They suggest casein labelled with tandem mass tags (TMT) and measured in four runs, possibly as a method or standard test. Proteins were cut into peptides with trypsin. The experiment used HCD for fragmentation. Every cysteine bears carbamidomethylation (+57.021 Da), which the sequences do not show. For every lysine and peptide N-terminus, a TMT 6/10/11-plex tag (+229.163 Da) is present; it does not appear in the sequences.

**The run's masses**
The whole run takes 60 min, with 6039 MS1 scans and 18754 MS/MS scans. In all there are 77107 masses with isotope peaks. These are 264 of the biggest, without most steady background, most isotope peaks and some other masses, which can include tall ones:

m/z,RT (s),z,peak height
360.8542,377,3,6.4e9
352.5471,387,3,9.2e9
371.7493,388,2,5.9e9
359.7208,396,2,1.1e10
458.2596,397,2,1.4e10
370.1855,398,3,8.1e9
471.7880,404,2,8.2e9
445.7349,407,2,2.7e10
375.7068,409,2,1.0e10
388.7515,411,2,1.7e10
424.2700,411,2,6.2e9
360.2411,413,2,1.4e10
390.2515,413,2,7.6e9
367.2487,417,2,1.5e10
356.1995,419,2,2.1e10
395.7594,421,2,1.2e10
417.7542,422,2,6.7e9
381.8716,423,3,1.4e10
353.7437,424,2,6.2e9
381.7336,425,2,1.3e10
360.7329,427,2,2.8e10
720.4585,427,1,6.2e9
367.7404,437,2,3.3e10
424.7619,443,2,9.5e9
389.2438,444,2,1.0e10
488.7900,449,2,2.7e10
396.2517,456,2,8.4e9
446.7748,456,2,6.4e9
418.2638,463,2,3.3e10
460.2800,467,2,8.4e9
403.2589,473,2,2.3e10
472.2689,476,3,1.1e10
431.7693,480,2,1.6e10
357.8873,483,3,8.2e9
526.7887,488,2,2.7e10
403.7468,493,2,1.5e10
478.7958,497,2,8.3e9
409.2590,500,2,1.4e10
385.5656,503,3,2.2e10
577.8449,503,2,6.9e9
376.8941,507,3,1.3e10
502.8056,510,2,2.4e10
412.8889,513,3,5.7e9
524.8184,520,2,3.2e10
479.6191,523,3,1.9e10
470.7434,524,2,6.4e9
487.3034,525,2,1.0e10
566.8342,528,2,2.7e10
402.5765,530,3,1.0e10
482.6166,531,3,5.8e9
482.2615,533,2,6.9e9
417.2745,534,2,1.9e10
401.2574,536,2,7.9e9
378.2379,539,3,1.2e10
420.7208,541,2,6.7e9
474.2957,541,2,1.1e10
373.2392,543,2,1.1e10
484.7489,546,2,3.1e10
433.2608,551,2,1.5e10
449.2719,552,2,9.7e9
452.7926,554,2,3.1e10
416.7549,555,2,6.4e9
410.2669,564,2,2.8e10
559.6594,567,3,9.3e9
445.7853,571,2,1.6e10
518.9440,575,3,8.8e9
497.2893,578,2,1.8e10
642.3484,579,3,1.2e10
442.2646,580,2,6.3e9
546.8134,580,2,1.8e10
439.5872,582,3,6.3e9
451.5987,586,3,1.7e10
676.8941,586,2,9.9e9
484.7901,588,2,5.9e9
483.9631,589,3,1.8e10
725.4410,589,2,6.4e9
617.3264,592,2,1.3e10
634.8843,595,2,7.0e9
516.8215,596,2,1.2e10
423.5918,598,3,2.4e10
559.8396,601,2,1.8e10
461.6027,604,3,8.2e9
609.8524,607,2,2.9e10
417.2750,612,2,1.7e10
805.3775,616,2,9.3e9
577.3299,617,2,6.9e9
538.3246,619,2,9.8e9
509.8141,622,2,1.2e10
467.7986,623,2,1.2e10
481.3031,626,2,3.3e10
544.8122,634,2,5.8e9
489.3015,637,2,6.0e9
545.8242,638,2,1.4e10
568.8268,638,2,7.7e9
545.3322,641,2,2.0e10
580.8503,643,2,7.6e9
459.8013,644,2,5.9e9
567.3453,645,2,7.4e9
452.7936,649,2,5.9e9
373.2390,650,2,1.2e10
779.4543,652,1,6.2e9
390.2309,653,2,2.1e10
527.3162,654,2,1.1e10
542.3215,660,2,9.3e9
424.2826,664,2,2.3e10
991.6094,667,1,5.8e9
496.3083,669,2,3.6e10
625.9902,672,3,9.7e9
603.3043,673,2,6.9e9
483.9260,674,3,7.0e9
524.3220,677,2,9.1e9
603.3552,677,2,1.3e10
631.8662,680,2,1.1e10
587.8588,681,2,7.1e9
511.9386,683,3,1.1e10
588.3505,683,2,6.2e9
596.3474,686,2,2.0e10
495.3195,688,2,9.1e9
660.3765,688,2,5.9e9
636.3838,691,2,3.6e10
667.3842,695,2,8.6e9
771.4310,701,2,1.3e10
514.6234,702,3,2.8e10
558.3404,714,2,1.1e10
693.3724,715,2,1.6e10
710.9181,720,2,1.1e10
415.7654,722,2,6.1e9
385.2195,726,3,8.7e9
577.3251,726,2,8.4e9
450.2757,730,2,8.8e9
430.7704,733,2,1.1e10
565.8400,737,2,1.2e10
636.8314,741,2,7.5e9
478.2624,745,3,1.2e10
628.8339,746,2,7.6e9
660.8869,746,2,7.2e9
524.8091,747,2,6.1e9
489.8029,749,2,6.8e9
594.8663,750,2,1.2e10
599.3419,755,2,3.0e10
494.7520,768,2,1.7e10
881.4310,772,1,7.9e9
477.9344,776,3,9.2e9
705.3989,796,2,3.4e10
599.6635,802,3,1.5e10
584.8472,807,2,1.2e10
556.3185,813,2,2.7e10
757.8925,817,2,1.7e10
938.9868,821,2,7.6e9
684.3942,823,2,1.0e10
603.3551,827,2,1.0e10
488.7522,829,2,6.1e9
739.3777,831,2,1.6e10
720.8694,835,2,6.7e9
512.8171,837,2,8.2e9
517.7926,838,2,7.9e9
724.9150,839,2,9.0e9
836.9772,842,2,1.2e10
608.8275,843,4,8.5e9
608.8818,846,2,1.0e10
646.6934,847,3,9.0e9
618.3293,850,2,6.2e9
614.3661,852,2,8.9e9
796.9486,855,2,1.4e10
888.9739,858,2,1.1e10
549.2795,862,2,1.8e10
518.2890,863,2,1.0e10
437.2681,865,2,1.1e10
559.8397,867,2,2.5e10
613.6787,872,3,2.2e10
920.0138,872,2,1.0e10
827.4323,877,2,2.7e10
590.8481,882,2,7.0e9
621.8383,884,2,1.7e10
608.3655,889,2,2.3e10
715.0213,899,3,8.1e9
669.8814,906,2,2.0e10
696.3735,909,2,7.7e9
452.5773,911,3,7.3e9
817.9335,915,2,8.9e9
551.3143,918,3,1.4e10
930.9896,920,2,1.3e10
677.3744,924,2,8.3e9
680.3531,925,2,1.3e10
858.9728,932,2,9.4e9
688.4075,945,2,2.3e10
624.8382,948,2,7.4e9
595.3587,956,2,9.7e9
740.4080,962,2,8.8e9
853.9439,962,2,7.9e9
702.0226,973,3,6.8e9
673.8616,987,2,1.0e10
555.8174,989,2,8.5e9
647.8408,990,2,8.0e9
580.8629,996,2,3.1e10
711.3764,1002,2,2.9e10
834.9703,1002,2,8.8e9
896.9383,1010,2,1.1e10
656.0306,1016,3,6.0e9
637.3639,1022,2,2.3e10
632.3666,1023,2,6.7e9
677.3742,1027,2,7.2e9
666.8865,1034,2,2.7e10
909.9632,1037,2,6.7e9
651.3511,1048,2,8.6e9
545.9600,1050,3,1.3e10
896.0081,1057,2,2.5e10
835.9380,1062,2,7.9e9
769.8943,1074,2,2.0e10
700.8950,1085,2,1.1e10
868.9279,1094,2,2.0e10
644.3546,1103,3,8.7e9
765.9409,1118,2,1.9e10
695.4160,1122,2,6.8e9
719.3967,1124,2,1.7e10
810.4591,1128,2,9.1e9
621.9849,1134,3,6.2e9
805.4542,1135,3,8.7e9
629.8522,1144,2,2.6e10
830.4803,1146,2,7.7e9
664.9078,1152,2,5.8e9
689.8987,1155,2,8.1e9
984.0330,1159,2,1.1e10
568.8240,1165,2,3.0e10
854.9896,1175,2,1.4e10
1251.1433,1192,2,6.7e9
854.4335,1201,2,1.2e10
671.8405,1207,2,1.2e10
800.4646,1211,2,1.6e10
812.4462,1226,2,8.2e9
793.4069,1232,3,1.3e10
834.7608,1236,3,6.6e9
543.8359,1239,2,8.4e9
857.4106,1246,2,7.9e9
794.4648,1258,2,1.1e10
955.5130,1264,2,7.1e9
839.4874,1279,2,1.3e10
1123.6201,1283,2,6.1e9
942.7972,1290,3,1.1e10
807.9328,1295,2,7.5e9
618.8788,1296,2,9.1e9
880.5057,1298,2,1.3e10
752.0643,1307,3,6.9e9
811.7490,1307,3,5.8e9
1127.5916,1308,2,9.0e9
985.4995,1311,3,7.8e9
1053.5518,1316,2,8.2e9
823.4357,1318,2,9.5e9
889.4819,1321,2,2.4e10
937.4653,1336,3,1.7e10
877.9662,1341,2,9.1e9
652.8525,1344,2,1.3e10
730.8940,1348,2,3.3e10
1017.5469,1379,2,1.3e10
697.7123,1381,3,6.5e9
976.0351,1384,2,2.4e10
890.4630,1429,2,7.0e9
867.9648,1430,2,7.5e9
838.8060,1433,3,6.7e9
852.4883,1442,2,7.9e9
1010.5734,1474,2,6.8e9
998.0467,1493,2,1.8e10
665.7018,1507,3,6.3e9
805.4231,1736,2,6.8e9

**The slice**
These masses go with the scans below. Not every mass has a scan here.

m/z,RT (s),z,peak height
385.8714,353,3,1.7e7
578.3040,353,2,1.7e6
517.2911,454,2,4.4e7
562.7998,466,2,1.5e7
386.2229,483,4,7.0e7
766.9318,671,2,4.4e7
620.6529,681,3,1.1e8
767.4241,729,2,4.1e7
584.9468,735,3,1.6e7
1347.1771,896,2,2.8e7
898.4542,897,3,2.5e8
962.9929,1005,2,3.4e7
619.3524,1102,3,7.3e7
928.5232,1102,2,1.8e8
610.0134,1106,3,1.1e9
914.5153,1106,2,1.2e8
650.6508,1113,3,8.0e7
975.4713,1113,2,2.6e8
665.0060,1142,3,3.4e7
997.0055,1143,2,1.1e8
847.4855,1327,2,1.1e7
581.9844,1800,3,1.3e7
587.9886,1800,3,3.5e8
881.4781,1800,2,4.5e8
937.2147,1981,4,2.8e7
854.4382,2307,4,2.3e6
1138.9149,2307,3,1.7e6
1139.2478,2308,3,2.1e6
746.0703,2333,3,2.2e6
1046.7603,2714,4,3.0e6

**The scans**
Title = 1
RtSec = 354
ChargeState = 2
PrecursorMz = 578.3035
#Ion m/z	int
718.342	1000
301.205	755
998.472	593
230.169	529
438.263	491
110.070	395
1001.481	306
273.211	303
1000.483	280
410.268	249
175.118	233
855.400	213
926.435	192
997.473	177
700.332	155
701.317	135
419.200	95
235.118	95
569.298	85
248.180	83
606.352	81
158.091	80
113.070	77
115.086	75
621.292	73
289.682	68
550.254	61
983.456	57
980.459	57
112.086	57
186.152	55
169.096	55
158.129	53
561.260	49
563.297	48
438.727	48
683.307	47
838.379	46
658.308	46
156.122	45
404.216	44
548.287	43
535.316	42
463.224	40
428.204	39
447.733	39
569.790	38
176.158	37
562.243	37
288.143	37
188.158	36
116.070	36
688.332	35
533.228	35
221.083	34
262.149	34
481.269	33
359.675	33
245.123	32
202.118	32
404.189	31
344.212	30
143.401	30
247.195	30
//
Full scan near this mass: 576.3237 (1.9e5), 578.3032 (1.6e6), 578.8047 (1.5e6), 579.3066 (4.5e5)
Best hit: AHPASGGSSR
Chance of being right: 0.99
Ion assignments: 110.070 is immonium H; 112.086 is immonium R-17; 158.091 is y1-17; 169.096 is int PA; 175.118 is y1; 230.169 is tag ion; 235.118 is int HP; 245.123 is y2-17; 262.149 is y2; 273.211 is a1; 301.205 is b1; 359.675 is y8^2; 404.216 is b7^2; 410.268 is a2; 419.200 is y9-18^2; 428.204 is y9^2; 438.263 is b2; 438.727 is b8-18^2; 447.733 is b8^2; 463.224 is y5; 533.228 is y6-17; 535.316 is b3; 550.254 is y6; 569.298 is precursor-18^2; 569.790 is precursor-17^2; 606.352 is b4; 621.292 is y7; 700.332 is y8-18; 701.317 is y8-17; 718.342 is y8; 838.379 is y9-17; 855.400 is y9

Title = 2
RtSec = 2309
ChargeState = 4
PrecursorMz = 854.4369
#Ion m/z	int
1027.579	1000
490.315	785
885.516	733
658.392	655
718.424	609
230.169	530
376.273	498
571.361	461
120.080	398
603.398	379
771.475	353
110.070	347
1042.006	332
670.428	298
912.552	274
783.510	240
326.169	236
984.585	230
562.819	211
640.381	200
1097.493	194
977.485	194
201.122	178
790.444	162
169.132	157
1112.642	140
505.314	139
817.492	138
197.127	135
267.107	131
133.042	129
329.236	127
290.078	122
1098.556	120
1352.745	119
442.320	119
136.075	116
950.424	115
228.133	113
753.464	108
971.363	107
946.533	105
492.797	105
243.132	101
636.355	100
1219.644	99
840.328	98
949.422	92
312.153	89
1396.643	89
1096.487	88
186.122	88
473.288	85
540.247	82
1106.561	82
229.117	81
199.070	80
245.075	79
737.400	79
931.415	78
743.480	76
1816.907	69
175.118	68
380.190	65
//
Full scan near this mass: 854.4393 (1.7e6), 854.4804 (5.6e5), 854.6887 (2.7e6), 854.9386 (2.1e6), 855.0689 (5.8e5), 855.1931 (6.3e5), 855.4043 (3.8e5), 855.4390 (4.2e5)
Best hit: VLESINVQMDEDTLHEILCEVDLNK
Chance of being right: 0.99
Ion assignments: 110.070 is immonium H; 133.042 is immonium C(cam); 201.122 is int SI; 228.133 is int IN; 229.117 is int EV; 230.169 is tag ion; 243.132 is int LE; 245.075 is int DE; 267.107 is int HE; 290.078 is int CE; 329.236 is b1; 376.273 is y1; 380.190 is int LHE; 442.320 is b2; 473.288 is y2-17; 490.315 is y2; 571.361 is b3; 603.398 is y3; 640.381 is b4-18; 658.392 is b4; 718.424 is y4; 743.480 is a5; 753.464 is b5-18; 771.475 is b5; 817.492 is y5; 885.516 is b6; 946.533 is y6; 977.485 is b15^2; 984.585 is b7; 1042.006 is b16^2; 1098.556 is b17^2; 1106.561 is y7; 1112.642 is b8; 1219.644 is y8; 1816.907 is b14

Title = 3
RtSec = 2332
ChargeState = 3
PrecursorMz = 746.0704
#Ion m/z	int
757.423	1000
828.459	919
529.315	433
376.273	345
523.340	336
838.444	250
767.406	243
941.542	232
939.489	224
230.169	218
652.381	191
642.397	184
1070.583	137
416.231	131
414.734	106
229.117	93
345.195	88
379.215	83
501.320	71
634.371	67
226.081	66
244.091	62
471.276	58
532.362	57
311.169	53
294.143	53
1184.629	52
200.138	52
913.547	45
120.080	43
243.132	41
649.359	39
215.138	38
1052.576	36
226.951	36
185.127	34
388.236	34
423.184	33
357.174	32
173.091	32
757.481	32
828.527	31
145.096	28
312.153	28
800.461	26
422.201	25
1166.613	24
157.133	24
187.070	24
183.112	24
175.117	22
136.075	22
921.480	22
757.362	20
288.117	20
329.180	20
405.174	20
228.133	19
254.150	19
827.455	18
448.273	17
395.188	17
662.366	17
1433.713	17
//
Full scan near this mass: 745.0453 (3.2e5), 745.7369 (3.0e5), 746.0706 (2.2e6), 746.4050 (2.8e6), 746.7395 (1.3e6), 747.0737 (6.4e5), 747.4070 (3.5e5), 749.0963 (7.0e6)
Best hit: DAILDALENLTADEFK
Chance of being right: 0.99
Ion assignments: 120.080 is immonium F; 145.096 is int TA-28; 157.133 is int AI-28; 173.091 is int TA; 185.127 is int AI; 187.070 is int DA; 200.138 is int NL-28; 215.138 is int LT; 226.081 is int EN-18; 228.133 is int NL; 229.117 is int LD; 230.169 is tag ion; 243.132 is int LE; 244.091 is int EN; 288.117 is int TAD; 311.169 is int NLT-18; 329.180 is int NLT; 345.195 is b1; 357.174 is int LEN; 376.273 is y1; 388.236 is a2; 416.231 is b2; 501.320 is a3; 523.340 is y2; 529.315 is b3; 634.371 is y3-18; 642.397 is b4; 652.381 is y3; 757.423 is b5; 767.406 is y4; 800.461 is a6; 828.459 is b6; 838.444 is y5; 913.547 is a7; 921.480 is y6-18; 939.489 is y6; 941.542 is b7; 1052.576 is y7; 1070.583 is b8; 1166.613 is y8; 1184.629 is b9

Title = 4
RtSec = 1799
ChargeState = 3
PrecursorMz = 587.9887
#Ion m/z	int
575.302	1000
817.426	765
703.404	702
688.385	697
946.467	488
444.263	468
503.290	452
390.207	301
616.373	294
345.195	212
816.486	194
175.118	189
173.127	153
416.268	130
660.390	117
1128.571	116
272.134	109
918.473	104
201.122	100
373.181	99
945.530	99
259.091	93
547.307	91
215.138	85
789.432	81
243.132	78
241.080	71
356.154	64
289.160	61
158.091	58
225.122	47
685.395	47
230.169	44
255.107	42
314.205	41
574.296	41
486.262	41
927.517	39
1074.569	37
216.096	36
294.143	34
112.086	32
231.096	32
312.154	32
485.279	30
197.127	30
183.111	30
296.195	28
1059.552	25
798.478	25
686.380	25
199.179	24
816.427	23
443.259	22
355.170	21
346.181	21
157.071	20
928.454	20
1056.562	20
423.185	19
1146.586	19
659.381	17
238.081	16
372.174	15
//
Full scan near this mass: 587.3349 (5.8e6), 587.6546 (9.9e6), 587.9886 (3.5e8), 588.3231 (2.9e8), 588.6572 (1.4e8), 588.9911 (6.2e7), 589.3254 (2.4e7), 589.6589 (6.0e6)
Best hit: DVMLEELSLLTNR
Chance of being right: 0.99
Ion assignments: 112.086 is immonium R-17; 158.091 is y1-17; 173.127 is int LS-28; 175.118 is y1; 183.111 is int LS-18; 197.127 is int LT-18; 201.122 is int LS; 215.138 is int LT; 216.096 is int TN; 225.122 is int LE-18; 230.169 is tag ion; 231.096 is int EE-28; 241.080 is int EE-18; 243.132 is int LE; 259.091 is int EE; 272.134 is y2-17; 289.160 is y2; 296.195 is int LSL-18; 314.205 is int LSL; 345.195 is b1; 372.174 is int LEE; 373.181 is y3-17; 390.207 is y3; 416.268 is a2; 444.263 is b2; 485.279 is y4-18; 486.262 is y4-17; 503.290 is y4; 547.307 is a3; 575.302 is b3; 616.373 is y5; 660.390 is a4; 685.395 is y6-18; 686.380 is y6-17; 688.385 is b4; 703.404 is y6; 789.432 is a5; 798.478 is y7-18; 816.486 is y7; 817.426 is b5; 918.473 is a6; 927.517 is y8-18; 928.454 is b6-18; 945.530 is y8; 946.467 is b6; 1056.562 is y9-18; 1059.552 is b7; 1074.569 is y9; 1128.571 is b8-18; 1146.586 is b8

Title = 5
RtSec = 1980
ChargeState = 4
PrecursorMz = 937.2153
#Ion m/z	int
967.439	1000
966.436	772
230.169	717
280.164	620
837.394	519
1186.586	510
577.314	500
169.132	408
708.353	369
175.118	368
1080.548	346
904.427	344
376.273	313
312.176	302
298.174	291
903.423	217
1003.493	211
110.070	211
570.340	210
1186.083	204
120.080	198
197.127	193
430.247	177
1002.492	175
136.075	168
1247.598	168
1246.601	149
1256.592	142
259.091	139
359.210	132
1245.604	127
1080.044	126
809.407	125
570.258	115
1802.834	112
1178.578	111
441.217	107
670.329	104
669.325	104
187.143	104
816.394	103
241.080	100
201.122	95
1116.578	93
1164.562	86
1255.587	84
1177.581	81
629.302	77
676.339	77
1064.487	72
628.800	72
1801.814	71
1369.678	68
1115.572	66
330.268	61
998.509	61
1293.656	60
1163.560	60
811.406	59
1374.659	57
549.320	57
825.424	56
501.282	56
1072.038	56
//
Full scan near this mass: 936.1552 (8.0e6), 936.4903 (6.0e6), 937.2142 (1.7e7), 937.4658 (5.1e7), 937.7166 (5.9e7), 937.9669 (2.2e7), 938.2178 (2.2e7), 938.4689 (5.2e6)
Best hit: EAFMEEPVTIPDKPNSEEEIVSFVEEHR
Chance of being right: 0.99
Ion assignments: 110.070 is immonium H; 120.080 is immonium F; 175.118 is y1; 230.169 is tag ion; 280.164 is int PVT-18; 298.174 is int PVT; 312.176 is y2; 359.210 is b1; 430.247 is b2; 441.217 is y3; 549.320 is a3; 570.258 is y4; 570.340 is int PDK; 577.314 is b3; 669.325 is y5; 708.353 is b4; 816.394 is y6; 837.394 is b5; 903.423 is y7; 966.436 is b6; 1002.492 is y8; 1003.493 is y8 13C; 1115.572 is y9; 1178.578 is b17-17^2

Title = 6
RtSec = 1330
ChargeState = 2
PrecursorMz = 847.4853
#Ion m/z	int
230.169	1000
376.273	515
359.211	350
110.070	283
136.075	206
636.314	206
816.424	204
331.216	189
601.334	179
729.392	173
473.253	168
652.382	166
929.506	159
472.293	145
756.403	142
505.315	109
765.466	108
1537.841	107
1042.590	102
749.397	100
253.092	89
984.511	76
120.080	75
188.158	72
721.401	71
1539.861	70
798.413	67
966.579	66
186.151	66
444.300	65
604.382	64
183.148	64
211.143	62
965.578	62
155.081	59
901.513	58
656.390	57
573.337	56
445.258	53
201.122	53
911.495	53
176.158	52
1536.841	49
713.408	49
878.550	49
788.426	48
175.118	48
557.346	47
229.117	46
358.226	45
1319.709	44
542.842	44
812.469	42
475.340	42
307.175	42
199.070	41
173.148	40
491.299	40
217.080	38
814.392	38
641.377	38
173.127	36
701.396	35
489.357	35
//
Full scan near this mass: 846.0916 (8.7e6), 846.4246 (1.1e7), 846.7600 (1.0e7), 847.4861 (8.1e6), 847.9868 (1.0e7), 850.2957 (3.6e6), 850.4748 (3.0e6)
Best hit: ELEQSLLFEK
Chance of being right: 0.99
Ion assignments: 120.080 is immonium F; 173.127 is int SL-28; 201.122 is int SL; 230.169 is tag ion; 331.216 is a1; 359.211 is b1; 376.273 is y1; 444.300 is a2; 472.293 is b2; 505.315 is y2; 573.337 is a3; 601.334 is b3; 652.382 is y3; 701.396 is a4; 729.392 is b4; 765.466 is y4; 788.426 is a5; 798.413 is b5-18; 816.424 is b5; 878.550 is y5; 901.513 is a6; 911.495 is b6-18; 929.506 is b6; 965.578 is y6; 966.579 is y6 13C; 1042.590 is b7

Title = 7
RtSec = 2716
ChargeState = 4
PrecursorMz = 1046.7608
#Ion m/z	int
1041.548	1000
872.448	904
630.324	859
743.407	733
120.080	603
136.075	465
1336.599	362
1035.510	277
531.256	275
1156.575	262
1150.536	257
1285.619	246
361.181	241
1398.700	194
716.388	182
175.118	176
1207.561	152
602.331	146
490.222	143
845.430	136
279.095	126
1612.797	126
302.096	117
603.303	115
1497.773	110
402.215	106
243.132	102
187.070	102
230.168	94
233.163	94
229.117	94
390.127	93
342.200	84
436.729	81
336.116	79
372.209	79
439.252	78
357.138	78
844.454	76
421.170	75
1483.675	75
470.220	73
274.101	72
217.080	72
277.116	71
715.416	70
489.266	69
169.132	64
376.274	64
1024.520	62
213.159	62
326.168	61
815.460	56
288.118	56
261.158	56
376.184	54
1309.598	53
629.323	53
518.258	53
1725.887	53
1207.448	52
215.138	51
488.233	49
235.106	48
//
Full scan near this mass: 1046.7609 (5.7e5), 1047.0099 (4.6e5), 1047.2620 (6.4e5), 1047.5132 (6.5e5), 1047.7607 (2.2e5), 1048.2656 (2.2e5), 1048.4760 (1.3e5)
Best hit: GDEVIEYDGEFSADTLVEFLLDVLEDPVELIEGER
Chance of being right: 0.65
Runners-up: GDEVIEYDGEFSADTIVEFLLDVLEDPVELIEGER (0.30)
Ion assignments (first sequence): 120.080 is immonium F; 136.075 is immonium Y; 175.118 is y1; 187.070 is int GE; 213.159 is int VI; 215.138 is int TL; 217.080 is int DT; 229.117 is int EV; 230.168 is tag ion; 233.163 is int FL-28; 235.106 is int FS; 243.132 is int IE; 261.158 is int FL; 274.101 is int SAD; 277.116 is int EF; 279.095 is int YD; 288.118 is int ADT; 302.096 is int DGE; 326.168 is int PVE; 336.116 is int YDG; 342.200 is int EVI; 361.181 is y3; 376.184 is int VEF; 402.215 is b2; 421.170 is int GEFS; 439.252 is int PVEL; 489.266 is int LVEF; 490.222 is y4; 531.256 is b3; 602.331 is a4; 603.303 is y5; 630.324 is b4; 715.416 is a5; 716.388 is y6; 743.407 is b5; 844.454 is a6; 845.430 is y7; 872.448 is b6; 1024.520 is y9-17; 1035.510 is b7; 1041.548 is y9; 1150.536 is b8; 1156.575 is y10; 1207.561 is b9; 1285.619 is y11; 1336.599 is b10; 1398.700 is y12; 1483.675 is b11; 1497.773 is y13; 1612.797 is y14; 1725.887 is y15

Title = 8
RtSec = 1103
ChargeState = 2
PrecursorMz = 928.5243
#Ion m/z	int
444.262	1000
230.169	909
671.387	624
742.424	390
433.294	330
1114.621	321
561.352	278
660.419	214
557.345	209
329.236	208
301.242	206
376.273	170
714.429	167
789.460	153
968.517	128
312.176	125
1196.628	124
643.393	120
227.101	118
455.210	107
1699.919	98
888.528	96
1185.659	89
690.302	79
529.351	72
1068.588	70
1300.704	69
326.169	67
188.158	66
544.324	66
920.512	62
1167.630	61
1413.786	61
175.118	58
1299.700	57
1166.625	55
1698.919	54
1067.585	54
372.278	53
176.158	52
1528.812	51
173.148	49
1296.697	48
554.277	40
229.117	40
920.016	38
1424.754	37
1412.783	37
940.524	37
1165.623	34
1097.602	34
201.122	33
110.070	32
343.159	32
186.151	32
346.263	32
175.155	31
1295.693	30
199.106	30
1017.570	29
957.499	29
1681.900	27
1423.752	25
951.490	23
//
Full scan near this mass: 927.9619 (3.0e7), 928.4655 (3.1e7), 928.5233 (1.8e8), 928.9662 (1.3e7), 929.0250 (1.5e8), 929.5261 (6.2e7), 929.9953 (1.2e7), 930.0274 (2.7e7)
Best hit: VDINAPEVEVQGK
Chance of being right: 0.99
Ion assignments: 199.106 is int PE-28; 201.122 is int DI-28; 227.101 is int PE; 229.117 is int DI; 230.169 is tag ion; 301.242 is a1; 326.169 is int PEV; 329.236 is b1; 343.159 is int DIN; 376.273 is y1; 433.294 is y2; 444.262 is b2; 455.210 is int PEVE; 529.351 is a3; 544.324 is y3-17; 554.277 is int PEVEV; 557.345 is b3; 561.352 is y3; 643.393 is y4-17; 660.419 is y4; 671.387 is b4; 714.429 is a5; 742.424 is b5; 789.460 is y5; 888.528 is y6; 920.016 is precursor-17^2; 920.512 is precursor-17^2 13C; 940.524 is a7; 951.490 is b7-17; 968.517 is b7; 1017.570 is y7; 1067.585 is b8; 1068.588 is b8 13C; 1097.602 is y8-17; 1114.621 is y8; 1185.659 is y9; 1196.628 is b9; 1295.693 is b10; 1299.700 is y10; 1300.704 is y10 13C; 1412.783 is y11; 1413.786 is y11 13C; 1423.752 is b11; 1424.754 is b11 13C

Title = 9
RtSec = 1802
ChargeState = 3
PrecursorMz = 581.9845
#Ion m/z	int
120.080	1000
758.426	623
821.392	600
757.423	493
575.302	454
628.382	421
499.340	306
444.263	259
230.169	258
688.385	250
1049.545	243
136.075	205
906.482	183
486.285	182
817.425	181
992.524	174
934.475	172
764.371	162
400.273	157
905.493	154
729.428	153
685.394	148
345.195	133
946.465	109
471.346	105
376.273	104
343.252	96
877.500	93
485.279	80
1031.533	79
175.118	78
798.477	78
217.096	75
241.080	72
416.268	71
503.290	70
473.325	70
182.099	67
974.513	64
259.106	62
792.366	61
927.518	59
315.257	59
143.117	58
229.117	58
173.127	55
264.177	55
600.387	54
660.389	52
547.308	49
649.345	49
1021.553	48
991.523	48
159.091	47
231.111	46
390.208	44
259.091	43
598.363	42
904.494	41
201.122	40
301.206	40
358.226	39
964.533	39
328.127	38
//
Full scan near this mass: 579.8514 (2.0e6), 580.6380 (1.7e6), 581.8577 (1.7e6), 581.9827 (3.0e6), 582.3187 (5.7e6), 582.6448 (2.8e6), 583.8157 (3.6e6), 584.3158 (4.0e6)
Compared with scan 4, this peptide measures about 18.01 Da lighter. Shared peaks include that scan's b2, b3, b4, b5, b6, y1, y3 and y4. Moved by the same mass: scan 4's y6 to 685.394, y7 to 798.477, y8 to 927.518.
Best hit: DVMLEELS[Dehydrated]LLTNR
Chance of being right: 0.60
Runners-up: DVMLEELSLLT[Dehydrated]NR (0.10)
Ion assignments (first sequence): 175.118 is y1; 230.169 is tag ion; 345.195 is b1; 390.208 is y3; 416.268 is a2; 444.263 is b2; 485.279 is y4-18; 503.290 is y4; 547.308 is a3; 575.302 is b3; 598.363 is y5-18; 660.389 is a4; 685.394 is y6; 688.385 is b4; 798.477 is y7; 817.425 is b5; 927.518 is y8; 946.465 is b6

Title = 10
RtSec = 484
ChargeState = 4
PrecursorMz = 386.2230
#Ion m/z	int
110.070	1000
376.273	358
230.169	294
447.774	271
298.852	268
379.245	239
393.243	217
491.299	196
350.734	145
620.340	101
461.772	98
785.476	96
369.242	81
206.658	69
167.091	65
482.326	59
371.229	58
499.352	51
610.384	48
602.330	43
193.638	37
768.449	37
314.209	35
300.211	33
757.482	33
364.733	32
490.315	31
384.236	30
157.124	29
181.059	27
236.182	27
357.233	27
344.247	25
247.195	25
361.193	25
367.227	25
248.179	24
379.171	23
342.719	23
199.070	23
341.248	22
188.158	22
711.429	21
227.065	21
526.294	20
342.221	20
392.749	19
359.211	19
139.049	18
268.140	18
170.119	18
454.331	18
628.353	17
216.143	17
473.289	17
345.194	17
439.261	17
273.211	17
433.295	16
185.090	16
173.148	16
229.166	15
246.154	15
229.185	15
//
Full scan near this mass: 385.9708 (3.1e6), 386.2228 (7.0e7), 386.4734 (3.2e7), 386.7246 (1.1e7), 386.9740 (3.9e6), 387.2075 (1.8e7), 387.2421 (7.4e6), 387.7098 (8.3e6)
Best hit: RLQTGHEDK
Chance of being right: 0.99
Ion assignments: 110.070 is immonium H; 193.638 is b1^2; 230.169 is tag ion; 246.154 is y2^2; 314.209 is b3^2; 364.733 is b4^2; 376.273 is y1; 384.236 is b5-18^2; 393.243 is b5^2; 461.772 is b6^2; 473.289 is y2-18; 482.326 is b2-17; 491.299 is y2; 499.352 is b2; 526.294 is b7^2; 602.330 is y3-18; 610.384 is b3-17; 620.340 is y3; 711.429 is b4-17; 757.482 is a5; 768.449 is b5-17; 785.476 is b5

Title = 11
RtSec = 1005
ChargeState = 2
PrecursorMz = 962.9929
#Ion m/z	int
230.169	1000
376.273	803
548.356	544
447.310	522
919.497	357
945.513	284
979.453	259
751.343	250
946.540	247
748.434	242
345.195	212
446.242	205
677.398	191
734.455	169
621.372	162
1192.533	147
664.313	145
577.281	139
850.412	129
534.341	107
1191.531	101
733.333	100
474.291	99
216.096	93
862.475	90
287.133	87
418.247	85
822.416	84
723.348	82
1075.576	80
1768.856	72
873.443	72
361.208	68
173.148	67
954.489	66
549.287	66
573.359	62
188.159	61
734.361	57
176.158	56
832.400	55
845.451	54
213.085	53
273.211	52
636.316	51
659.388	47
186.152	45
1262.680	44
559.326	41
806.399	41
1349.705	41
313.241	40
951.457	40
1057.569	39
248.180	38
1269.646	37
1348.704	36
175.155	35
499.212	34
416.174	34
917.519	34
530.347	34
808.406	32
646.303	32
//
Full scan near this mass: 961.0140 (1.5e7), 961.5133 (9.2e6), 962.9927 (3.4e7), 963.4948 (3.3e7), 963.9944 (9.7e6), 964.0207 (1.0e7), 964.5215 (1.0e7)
Best hit: DTMSSVEPDISSAK
Chance of being right: 0.99
Ion assignments: 213.085 is int PD; 230.169 is tag ion; 345.195 is b1; 376.273 is y1; 418.247 is a2; 446.242 is b2; 447.310 is y2; 534.341 is y3; 549.287 is a3; 577.281 is b3; 621.372 is y4; 636.316 is a4; 646.303 is b4-18; 664.313 is b4; 723.348 is a5; 733.333 is b5-18; 734.455 is y5; 751.343 is b5; 822.416 is a6; 832.400 is b6-18; 850.412 is b6; 946.540 is y7; 951.457 is a7; 954.489 is precursor-17^2; 979.453 is b7; 1057.569 is y8-18; 1075.576 is y8; 1191.531 is b9; 1192.533 is b9 13C; 1348.704 is y11; 1349.705 is y11 13C

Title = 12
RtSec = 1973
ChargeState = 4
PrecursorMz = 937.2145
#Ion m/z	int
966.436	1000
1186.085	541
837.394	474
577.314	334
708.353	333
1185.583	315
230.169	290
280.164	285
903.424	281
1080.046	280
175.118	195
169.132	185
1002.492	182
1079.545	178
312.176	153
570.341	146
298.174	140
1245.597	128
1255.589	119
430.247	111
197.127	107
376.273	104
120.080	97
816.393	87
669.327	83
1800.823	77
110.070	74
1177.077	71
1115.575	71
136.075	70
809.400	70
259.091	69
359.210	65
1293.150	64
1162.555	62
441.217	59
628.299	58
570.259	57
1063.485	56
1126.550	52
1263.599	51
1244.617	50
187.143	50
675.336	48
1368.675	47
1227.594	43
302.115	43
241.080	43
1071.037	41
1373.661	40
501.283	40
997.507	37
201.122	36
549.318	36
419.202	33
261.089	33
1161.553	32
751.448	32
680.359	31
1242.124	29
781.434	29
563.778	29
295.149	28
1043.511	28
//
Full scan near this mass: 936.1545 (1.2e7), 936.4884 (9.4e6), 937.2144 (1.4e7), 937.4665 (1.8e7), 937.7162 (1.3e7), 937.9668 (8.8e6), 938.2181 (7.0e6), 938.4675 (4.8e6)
Same precursor as scan 5 and at about the same time. Recurring here: scan 5's y2, y3, y4, y5, y6, y7, y8 and y9.
Best hit: EAFMEEPVTIPDKPNSEEEIVSFVEEHR
Chance of being right: 0.99
Ion assignments: 110.070 is immonium H; 120.080 is immonium F; 169.132 is int PV-28; 175.118 is y1; 197.127 is int PV; 201.122 is int VT; 230.169 is tag ion; 241.080 is int EE-18; 259.091 is int EE; 261.089 is int ME; 280.164 is int PVT-18; 295.149 is y2-17; 298.174 is int PVT; 312.176 is y2; 359.210 is b1; 430.247 is b2; 441.217 is y3; 549.318 is a3; 570.259 is y4; 570.341 is int PDK; 577.314 is b3; 669.327 is y5; 680.359 is a4; 708.353 is b4; 781.434 is int PDKPN; 809.400 is a5; 816.393 is y6; 837.394 is b5; 903.424 is y7; 966.436 is b6; 1002.492 is y8; 1063.485 is b7; 1071.037 is y16-17^2; 1079.545 is y16^2; 1080.046 is y16^2 13C; 1115.575 is y9; 1162.555 is b8; 1177.077 is y18-17^2; 1185.583 is y18^2; 1186.085 is y18^2 13C; 1227.594 is y10-17; 1242.124 is y19^2; 1244.617 is y10; 1245.597 is b9-18; 1263.599 is b9; 1373.661 is y11; 1800.823 is y15

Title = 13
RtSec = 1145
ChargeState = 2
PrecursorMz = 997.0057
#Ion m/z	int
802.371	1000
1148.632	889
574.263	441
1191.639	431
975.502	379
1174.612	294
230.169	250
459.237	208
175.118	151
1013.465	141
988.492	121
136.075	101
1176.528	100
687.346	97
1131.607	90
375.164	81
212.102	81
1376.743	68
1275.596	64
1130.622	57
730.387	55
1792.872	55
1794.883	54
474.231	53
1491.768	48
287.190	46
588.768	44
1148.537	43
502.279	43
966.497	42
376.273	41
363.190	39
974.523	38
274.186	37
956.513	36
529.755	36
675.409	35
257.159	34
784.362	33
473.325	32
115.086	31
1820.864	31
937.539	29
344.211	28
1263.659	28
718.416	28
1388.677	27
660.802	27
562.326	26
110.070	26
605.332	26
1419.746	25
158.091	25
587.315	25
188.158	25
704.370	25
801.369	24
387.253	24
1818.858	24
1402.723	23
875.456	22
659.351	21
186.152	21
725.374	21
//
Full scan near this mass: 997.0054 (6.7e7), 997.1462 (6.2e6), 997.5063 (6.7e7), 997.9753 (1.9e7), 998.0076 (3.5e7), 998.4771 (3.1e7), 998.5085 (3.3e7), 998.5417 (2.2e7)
Best hit: GGDDLDPNYVLSSR[Deamidated]VR
Chance of being right: 0.90
Ion assignments: 136.075 is immonium Y; 158.091 is y1-17; 175.118 is y1; 212.102 is int PN; 230.169 is tag ion; 257.159 is y2-17; 274.186 is y2; 287.190 is b1; 344.211 is b2; 375.164 is int PNY; 459.237 is b3; 474.231 is int PNYV; 574.263 is b4; 587.315 is int PNYVL; 605.332 is y5; 659.351 is a5; 687.346 is b5; 718.416 is y6; 784.362 is b6-18; 802.371 is b6; 988.492 is precursor-17^2; 1013.465 is b8; 1148.537 is a9; 1174.612 is y10-17; 1176.528 is b9; 1191.639 is y10; 1275.596 is b10; 1388.677 is b11; 1402.723 is y12-17; 1419.746 is y12

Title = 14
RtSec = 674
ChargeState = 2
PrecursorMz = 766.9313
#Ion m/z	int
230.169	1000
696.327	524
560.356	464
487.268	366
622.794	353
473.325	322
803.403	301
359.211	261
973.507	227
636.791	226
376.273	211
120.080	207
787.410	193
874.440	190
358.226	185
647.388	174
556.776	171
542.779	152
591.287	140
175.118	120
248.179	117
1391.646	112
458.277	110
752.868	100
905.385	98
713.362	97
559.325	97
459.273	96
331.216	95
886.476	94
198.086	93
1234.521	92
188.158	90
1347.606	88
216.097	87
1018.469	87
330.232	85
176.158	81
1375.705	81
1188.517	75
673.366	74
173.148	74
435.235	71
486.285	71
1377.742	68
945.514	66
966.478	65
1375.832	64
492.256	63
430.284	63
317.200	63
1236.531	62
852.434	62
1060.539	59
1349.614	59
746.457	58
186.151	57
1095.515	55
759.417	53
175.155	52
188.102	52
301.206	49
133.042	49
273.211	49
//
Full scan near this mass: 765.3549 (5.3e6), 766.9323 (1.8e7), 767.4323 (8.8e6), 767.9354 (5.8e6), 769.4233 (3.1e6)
Best hit: EVTNNVSSPK
Chance of being right: 0.99
Ion assignments: 230.169 is tag ion; 331.216 is a1; 359.211 is b1; 376.273 is y1; 430.284 is a2; 458.277 is b2; 473.325 is y2; 559.325 is b3; 560.356 is y3; 647.388 is y4; 673.366 is b4; 746.457 is y5; 759.417 is a5; 787.410 is b5; 886.476 is b6; 945.514 is a7; 973.507 is b7; 1060.539 is b8

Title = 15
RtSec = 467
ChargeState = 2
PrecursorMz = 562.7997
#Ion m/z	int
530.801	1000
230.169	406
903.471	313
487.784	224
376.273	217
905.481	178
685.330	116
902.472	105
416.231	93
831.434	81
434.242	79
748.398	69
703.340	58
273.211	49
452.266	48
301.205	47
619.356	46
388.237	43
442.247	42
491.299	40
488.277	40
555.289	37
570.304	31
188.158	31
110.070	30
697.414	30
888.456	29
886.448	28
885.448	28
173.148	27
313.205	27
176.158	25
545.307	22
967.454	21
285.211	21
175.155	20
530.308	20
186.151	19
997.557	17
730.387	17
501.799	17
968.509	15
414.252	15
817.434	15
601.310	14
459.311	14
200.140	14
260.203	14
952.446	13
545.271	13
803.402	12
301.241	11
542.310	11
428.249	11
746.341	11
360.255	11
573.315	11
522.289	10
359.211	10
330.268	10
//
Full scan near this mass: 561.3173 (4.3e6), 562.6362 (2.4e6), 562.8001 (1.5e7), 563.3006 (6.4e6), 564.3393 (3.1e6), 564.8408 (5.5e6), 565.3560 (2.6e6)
Best hit: unknown

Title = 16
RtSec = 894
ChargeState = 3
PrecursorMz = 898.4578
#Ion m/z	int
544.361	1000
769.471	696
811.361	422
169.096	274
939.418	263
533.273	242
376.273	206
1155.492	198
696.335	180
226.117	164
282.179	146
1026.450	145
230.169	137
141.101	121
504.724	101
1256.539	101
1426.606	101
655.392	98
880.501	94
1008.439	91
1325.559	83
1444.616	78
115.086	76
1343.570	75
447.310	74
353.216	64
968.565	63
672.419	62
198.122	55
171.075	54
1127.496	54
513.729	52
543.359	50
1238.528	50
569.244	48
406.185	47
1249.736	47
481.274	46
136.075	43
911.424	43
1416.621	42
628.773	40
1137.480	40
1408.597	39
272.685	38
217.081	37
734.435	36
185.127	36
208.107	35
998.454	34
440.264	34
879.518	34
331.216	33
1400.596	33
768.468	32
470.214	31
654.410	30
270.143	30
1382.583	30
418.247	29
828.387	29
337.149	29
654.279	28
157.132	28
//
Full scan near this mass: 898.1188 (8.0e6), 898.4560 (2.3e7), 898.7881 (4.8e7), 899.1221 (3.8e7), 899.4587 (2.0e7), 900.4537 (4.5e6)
Best hit: TSDYDQSETSTPALAQPQPAK
Chance of being right: 0.99
Ion assignments: 136.075 is immonium Y; 141.101 is int PA-28; 157.132 is int AL-28; 169.096 is int PA; 185.127 is int AL; 198.122 is int QP-28; 217.081 is int SE; 226.117 is int QP; 230.169 is tag ion; 270.143 is int TPA; 272.685 is y3^2; 282.179 is int PAL; 331.216 is b1; 353.216 is int PALA; 376.273 is y1; 418.247 is b2; 447.310 is y2; 481.274 is int PALAQ; 533.273 is b3; 544.361 is y3; 654.410 is y4-18; 655.392 is y4-17; 672.419 is y4; 696.335 is b4; 769.471 is y5; 811.361 is b5; 880.501 is y6-17; 911.424 is a6; 939.418 is b6; 968.565 is y7; 998.454 is a7; 1008.439 is b7-18; 1026.450 is b7; 1127.496 is a8; 1137.480 is b8-18; 1155.492 is b8; 1238.528 is b9-18; 1249.736 is y10; 1256.539 is b9; 1325.559 is b10-18; 1343.570 is b10; 1416.621 is a11; 1426.606 is b11-18; 1444.616 is b11

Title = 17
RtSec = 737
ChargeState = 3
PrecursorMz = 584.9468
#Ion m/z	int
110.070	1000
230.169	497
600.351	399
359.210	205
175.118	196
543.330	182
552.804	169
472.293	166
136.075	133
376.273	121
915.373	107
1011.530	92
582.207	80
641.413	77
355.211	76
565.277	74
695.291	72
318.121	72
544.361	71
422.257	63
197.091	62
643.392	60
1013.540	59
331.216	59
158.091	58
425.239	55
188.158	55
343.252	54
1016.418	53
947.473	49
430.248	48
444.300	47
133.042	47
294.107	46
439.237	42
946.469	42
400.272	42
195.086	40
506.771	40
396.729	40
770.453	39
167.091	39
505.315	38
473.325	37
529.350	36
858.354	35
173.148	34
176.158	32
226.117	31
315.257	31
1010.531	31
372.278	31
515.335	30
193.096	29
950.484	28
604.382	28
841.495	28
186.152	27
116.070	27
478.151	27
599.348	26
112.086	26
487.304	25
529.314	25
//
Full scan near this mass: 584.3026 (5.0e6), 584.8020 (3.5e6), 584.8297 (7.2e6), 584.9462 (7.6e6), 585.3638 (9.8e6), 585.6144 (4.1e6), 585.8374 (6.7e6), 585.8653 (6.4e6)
Best hit: ELAGHTGYLSCCR
Chance of being right: 0.99
Ion assignments: 110.070 is immonium H; 112.086 is immonium R-17; 133.042 is immonium C(cam); 136.075 is immonium Y; 158.091 is y1-17; 167.091 is int GH-28; 175.118 is y1; 195.086 is int GH; 230.169 is tag ion; 318.121 is y2-17; 331.216 is a1; 359.210 is b1; 439.237 is b7-18^2; 444.300 is a2; 472.293 is b2; 478.151 is y3-17; 515.335 is a3; 543.330 is b3; 582.207 is y4; 600.351 is b4; 695.291 is y5; 858.354 is y6; 915.373 is y7; 1016.418 is y8

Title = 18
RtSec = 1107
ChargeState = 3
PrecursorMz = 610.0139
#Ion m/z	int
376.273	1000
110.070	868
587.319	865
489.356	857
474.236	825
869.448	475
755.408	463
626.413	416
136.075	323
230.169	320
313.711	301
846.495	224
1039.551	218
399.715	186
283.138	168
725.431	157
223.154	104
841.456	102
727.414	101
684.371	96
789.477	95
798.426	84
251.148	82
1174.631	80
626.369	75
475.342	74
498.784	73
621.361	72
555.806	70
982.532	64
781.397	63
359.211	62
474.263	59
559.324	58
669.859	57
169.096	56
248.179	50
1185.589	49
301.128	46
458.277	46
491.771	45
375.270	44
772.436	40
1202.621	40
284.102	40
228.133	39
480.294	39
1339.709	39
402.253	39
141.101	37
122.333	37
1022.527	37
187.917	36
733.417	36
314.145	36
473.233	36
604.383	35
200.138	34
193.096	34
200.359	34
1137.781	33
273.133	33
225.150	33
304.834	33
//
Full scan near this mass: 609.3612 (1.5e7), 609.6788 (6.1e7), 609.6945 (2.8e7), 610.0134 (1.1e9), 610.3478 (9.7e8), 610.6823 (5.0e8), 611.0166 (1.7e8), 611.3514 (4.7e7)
Best hit: EDLPANLGYHLK
Chance of being right: 0.99
Ion assignments: 110.070 is immonium H; 136.075 is immonium Y; 141.101 is int PA-28; 169.096 is int PA; 200.138 is int NL-28; 223.154 is int HL-28; 228.133 is int NL; 230.169 is tag ion; 251.148 is int HL; 273.133 is int YH-28; 283.138 is int PAN; 301.128 is int YH; 313.711 is y3^2; 359.211 is b1; 376.273 is y1; 474.236 is b2; 480.294 is y6^2; 489.356 is y2; 559.324 is a3; 587.319 is b3; 621.361 is y9^2; 626.413 is y3; 684.371 is b4; 727.414 is a5; 755.408 is b5; 789.477 is y4; 841.456 is a6; 846.495 is y5; 869.448 is b6; 982.532 is b7; 1022.527 is b8-17; 1039.551 is b8; 1185.589 is b9-17; 1202.621 is b9

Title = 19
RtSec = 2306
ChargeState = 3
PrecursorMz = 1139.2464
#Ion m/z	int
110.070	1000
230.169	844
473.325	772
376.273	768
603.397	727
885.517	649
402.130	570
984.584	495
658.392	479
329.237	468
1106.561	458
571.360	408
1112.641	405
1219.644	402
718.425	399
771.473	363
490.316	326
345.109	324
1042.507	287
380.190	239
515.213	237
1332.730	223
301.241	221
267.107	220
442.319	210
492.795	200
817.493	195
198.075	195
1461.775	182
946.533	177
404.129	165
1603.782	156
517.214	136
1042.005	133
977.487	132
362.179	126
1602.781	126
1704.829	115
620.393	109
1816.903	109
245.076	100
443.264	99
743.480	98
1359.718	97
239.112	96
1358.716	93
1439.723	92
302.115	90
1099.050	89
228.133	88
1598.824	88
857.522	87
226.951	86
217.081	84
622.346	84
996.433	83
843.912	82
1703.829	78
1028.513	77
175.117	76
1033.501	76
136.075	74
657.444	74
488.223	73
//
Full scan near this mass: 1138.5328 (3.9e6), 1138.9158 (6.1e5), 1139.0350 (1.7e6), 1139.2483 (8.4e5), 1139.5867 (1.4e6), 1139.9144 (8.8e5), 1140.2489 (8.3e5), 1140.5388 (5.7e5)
Best hit: VLESINVQMDEDTLHEILCEVDLNK picked at isotope +1
Chance of being right: 0.99
Ion assignments: 110.070 is immonium H; 217.081 is int ES; 228.133 is int IN; 230.169 is tag ion; 239.112 is int HE-28; 245.076 is int DE; 267.107 is int HE; 301.241 is a1; 329.237 is b1; 362.179 is int LHE-18; 376.273 is y1; 380.190 is int LHE; 442.319 is b2; 490.316 is y2; 571.360 is b3; 603.397 is y3; 658.392 is b4; 718.425 is y4; 743.480 is a5; 771.473 is b5; 817.493 is y5; 857.522 is a6; 885.517 is b6; 946.533 is y6; 977.487 is b15^2; 984.584 is b7; 1033.501 is b16-17^2; 1042.005 is b16^2; 1042.507 is b16^2 13C; 1106.561 is y7; 1112.641 is b8; 1219.644 is y8; 1332.730 is y9; 1358.716 is b10; 1359.718 is b10 13C; 1461.775 is y10; 1598.824 is y11; 1602.781 is b12; 1603.782 is b12 13C; 1703.829 is b13; 1704.829 is b13 13C; 1816.903 is b14

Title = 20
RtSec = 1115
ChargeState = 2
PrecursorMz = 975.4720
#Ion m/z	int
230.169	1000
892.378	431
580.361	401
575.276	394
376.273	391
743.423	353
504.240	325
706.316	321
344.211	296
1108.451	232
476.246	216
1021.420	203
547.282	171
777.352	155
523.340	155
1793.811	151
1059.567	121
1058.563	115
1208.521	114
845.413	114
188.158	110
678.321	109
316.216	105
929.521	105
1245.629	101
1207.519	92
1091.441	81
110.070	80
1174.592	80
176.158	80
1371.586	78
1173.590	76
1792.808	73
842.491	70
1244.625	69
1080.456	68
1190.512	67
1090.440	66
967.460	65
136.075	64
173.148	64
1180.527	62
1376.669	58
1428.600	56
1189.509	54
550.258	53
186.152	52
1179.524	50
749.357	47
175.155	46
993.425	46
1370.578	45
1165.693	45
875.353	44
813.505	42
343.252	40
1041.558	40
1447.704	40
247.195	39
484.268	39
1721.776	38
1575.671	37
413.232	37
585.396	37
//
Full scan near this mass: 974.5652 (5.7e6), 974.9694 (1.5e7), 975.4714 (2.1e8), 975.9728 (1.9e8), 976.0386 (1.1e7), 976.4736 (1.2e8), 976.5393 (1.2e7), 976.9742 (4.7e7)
Best hit: NCAMADESVYGFK
Chance of being right: 0.99
Ion assignments: 136.075 is immonium Y; 230.169 is tag ion; 316.216 is a1; 344.211 is b1; 376.273 is y1; 476.246 is a2; 504.240 is b2; 523.340 is y2; 547.282 is a3; 575.276 is b3; 580.361 is y3; 678.321 is a4; 706.316 is b4; 743.423 is y4; 749.357 is a5; 777.352 is b5; 842.491 is y5; 875.353 is b6-17; 892.378 is b6; 929.521 is y6; 993.425 is a7; 1021.420 is b7; 1058.563 is y7; 1059.567 is y7 13C; 1080.456 is a8; 1090.440 is b8-18; 1091.441 is b8-18 13C; 1108.451 is b8; 1173.590 is y8; 1174.592 is y8 13C; 1179.524 is a9; 1180.527 is a9 13C; 1189.509 is b9-18; 1190.512 is b9-18 13C; 1207.519 is b9; 1208.521 is b9 13C; 1244.625 is y9; 1245.629 is y9 13C; 1370.578 is b10

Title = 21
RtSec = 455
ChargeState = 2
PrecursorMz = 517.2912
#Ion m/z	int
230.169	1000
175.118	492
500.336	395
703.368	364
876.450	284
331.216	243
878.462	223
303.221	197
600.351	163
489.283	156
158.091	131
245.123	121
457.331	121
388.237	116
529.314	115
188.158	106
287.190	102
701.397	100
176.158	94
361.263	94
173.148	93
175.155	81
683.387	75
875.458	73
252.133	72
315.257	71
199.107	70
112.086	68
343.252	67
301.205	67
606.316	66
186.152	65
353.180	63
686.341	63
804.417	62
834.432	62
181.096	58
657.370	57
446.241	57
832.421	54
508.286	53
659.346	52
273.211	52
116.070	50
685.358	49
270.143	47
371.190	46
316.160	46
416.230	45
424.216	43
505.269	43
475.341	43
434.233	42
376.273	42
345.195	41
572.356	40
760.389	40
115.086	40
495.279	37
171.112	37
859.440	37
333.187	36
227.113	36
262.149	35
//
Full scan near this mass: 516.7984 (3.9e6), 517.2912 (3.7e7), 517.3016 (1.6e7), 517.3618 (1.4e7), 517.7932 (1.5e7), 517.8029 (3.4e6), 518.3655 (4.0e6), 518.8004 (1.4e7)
Best hit: TPTATASR
Chance of being right: 0.99
Ion assignments: 112.086 is immonium R-17; 158.091 is y1-17; 175.118 is y1; 230.169 is tag ion; 245.123 is y2-17; 252.133 is int PTA-18; 262.149 is y2; 270.143 is int PTA; 303.221 is a1; 316.160 is y3-17; 331.216 is b1; 333.187 is y3; 371.190 is int PTAT; 434.233 is y4; 505.269 is y5; 508.286 is precursor-18^2; 529.314 is b3; 572.356 is a4; 600.351 is b4; 606.316 is y6; 683.387 is b5-18; 685.358 is y7-18; 686.341 is y7-17; 701.397 is b5; 703.368 is y7

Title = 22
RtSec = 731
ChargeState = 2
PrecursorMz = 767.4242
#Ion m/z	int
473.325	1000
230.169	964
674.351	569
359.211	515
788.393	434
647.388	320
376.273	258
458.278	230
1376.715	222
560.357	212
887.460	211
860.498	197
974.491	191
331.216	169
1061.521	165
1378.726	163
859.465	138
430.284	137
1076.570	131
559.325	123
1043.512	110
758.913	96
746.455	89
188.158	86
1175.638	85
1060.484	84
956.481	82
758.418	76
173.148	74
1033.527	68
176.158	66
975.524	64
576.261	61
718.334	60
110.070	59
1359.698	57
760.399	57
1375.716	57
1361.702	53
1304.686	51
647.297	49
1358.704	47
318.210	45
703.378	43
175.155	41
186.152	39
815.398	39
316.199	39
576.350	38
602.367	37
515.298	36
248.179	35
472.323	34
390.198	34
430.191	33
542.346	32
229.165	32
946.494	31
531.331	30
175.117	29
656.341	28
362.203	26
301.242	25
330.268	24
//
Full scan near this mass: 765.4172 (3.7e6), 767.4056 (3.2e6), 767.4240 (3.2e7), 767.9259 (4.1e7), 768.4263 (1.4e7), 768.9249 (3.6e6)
Compared with scan 14, this peptide measures about 0.99 Da heavier. Recurring here: scan 14's b1, b2, b3, y1, y2, y3, y4 and y5. Moved by the same mass: scan 14's b4 to 674.351, b5 to 788.393, b6 to 887.460, b7 to 974.491, b8 to 1061.521.
Best hit: EVTN[Deamidated]NVSSPK
Chance of being right: 0.99
Ion assignments: 230.169 is tag ion; 331.216 is a1; 359.211 is b1; 376.273 is y1; 430.191 is int VTN[Deamidated]N; 430.284 is a2; 458.278 is b2; 473.325 is y2; 531.331 is a3; 542.346 is y3-18; 559.325 is b3; 560.357 is y3; 647.388 is y4; 656.341 is b4-18; 674.351 is b4; 746.455 is y5; 758.418 is precursor-18^2; 758.913 is precursor-17^2; 760.399 is a5; 788.393 is b5; 859.465 is a6; 860.498 is y6; 887.460 is b6; 946.494 is a7; 956.481 is b7-18; 974.491 is b7; 975.524 is y7; 1033.527 is a8; 1043.512 is b8-18; 1061.521 is b8; 1076.570 is y8; 1175.638 is y9

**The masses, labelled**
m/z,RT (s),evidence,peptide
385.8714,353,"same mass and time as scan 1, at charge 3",AHPASGGSSR
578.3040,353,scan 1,AHPASGGSSR
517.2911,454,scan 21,TPTATASR
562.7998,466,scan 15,unlabelled
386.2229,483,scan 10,RLQTGHEDK
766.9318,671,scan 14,EVTNNVSSPK
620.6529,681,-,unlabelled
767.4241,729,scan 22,EVTN[Deamidated]NVSSPK
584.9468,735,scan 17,ELAGHTGYLSCCR
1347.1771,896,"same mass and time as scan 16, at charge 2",TSDYDQSETSTPALAQPQPAK
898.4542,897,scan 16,TSDYDQSETSTPALAQPQPAK
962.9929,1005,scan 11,DTMSSVEPDISSAK
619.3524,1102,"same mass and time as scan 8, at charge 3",VDINAPEVEVQGK
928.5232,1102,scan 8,VDINAPEVEVQGK
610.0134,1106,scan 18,EDLPANLGYHLK
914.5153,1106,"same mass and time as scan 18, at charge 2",EDLPANLGYHLK
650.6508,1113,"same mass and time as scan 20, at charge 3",NCAMADESVYGFK
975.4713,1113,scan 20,NCAMADESVYGFK
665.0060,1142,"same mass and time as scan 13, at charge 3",GGDDLDPNYVLSSR[Deamidated]VR
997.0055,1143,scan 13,GGDDLDPNYVLSSR[Deamidated]VR
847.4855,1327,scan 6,ELEQSLLFEK
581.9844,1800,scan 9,DVMLEELS[Dehydrated]LLTNR (uncertain)
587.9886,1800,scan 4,DVMLEELSLLTNR
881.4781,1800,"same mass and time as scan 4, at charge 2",DVMLEELSLLTNR
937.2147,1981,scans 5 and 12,EAFMEEPVTIPDKPNSEEEIVSFVEEHR
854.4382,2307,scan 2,VLESINVQMDEDTLHEILCEVDLNK
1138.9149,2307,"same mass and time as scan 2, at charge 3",VLESINVQMDEDTLHEILCEVDLNK
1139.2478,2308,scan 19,VLESINVQMDEDTLHEILCEVDLNK picked at isotope +1
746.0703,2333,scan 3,DAILDALENLTADEFK
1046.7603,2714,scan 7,GDEVIEYDGEFSADTLVEFLLDVLEDPVELIEGER (I or L uncertain)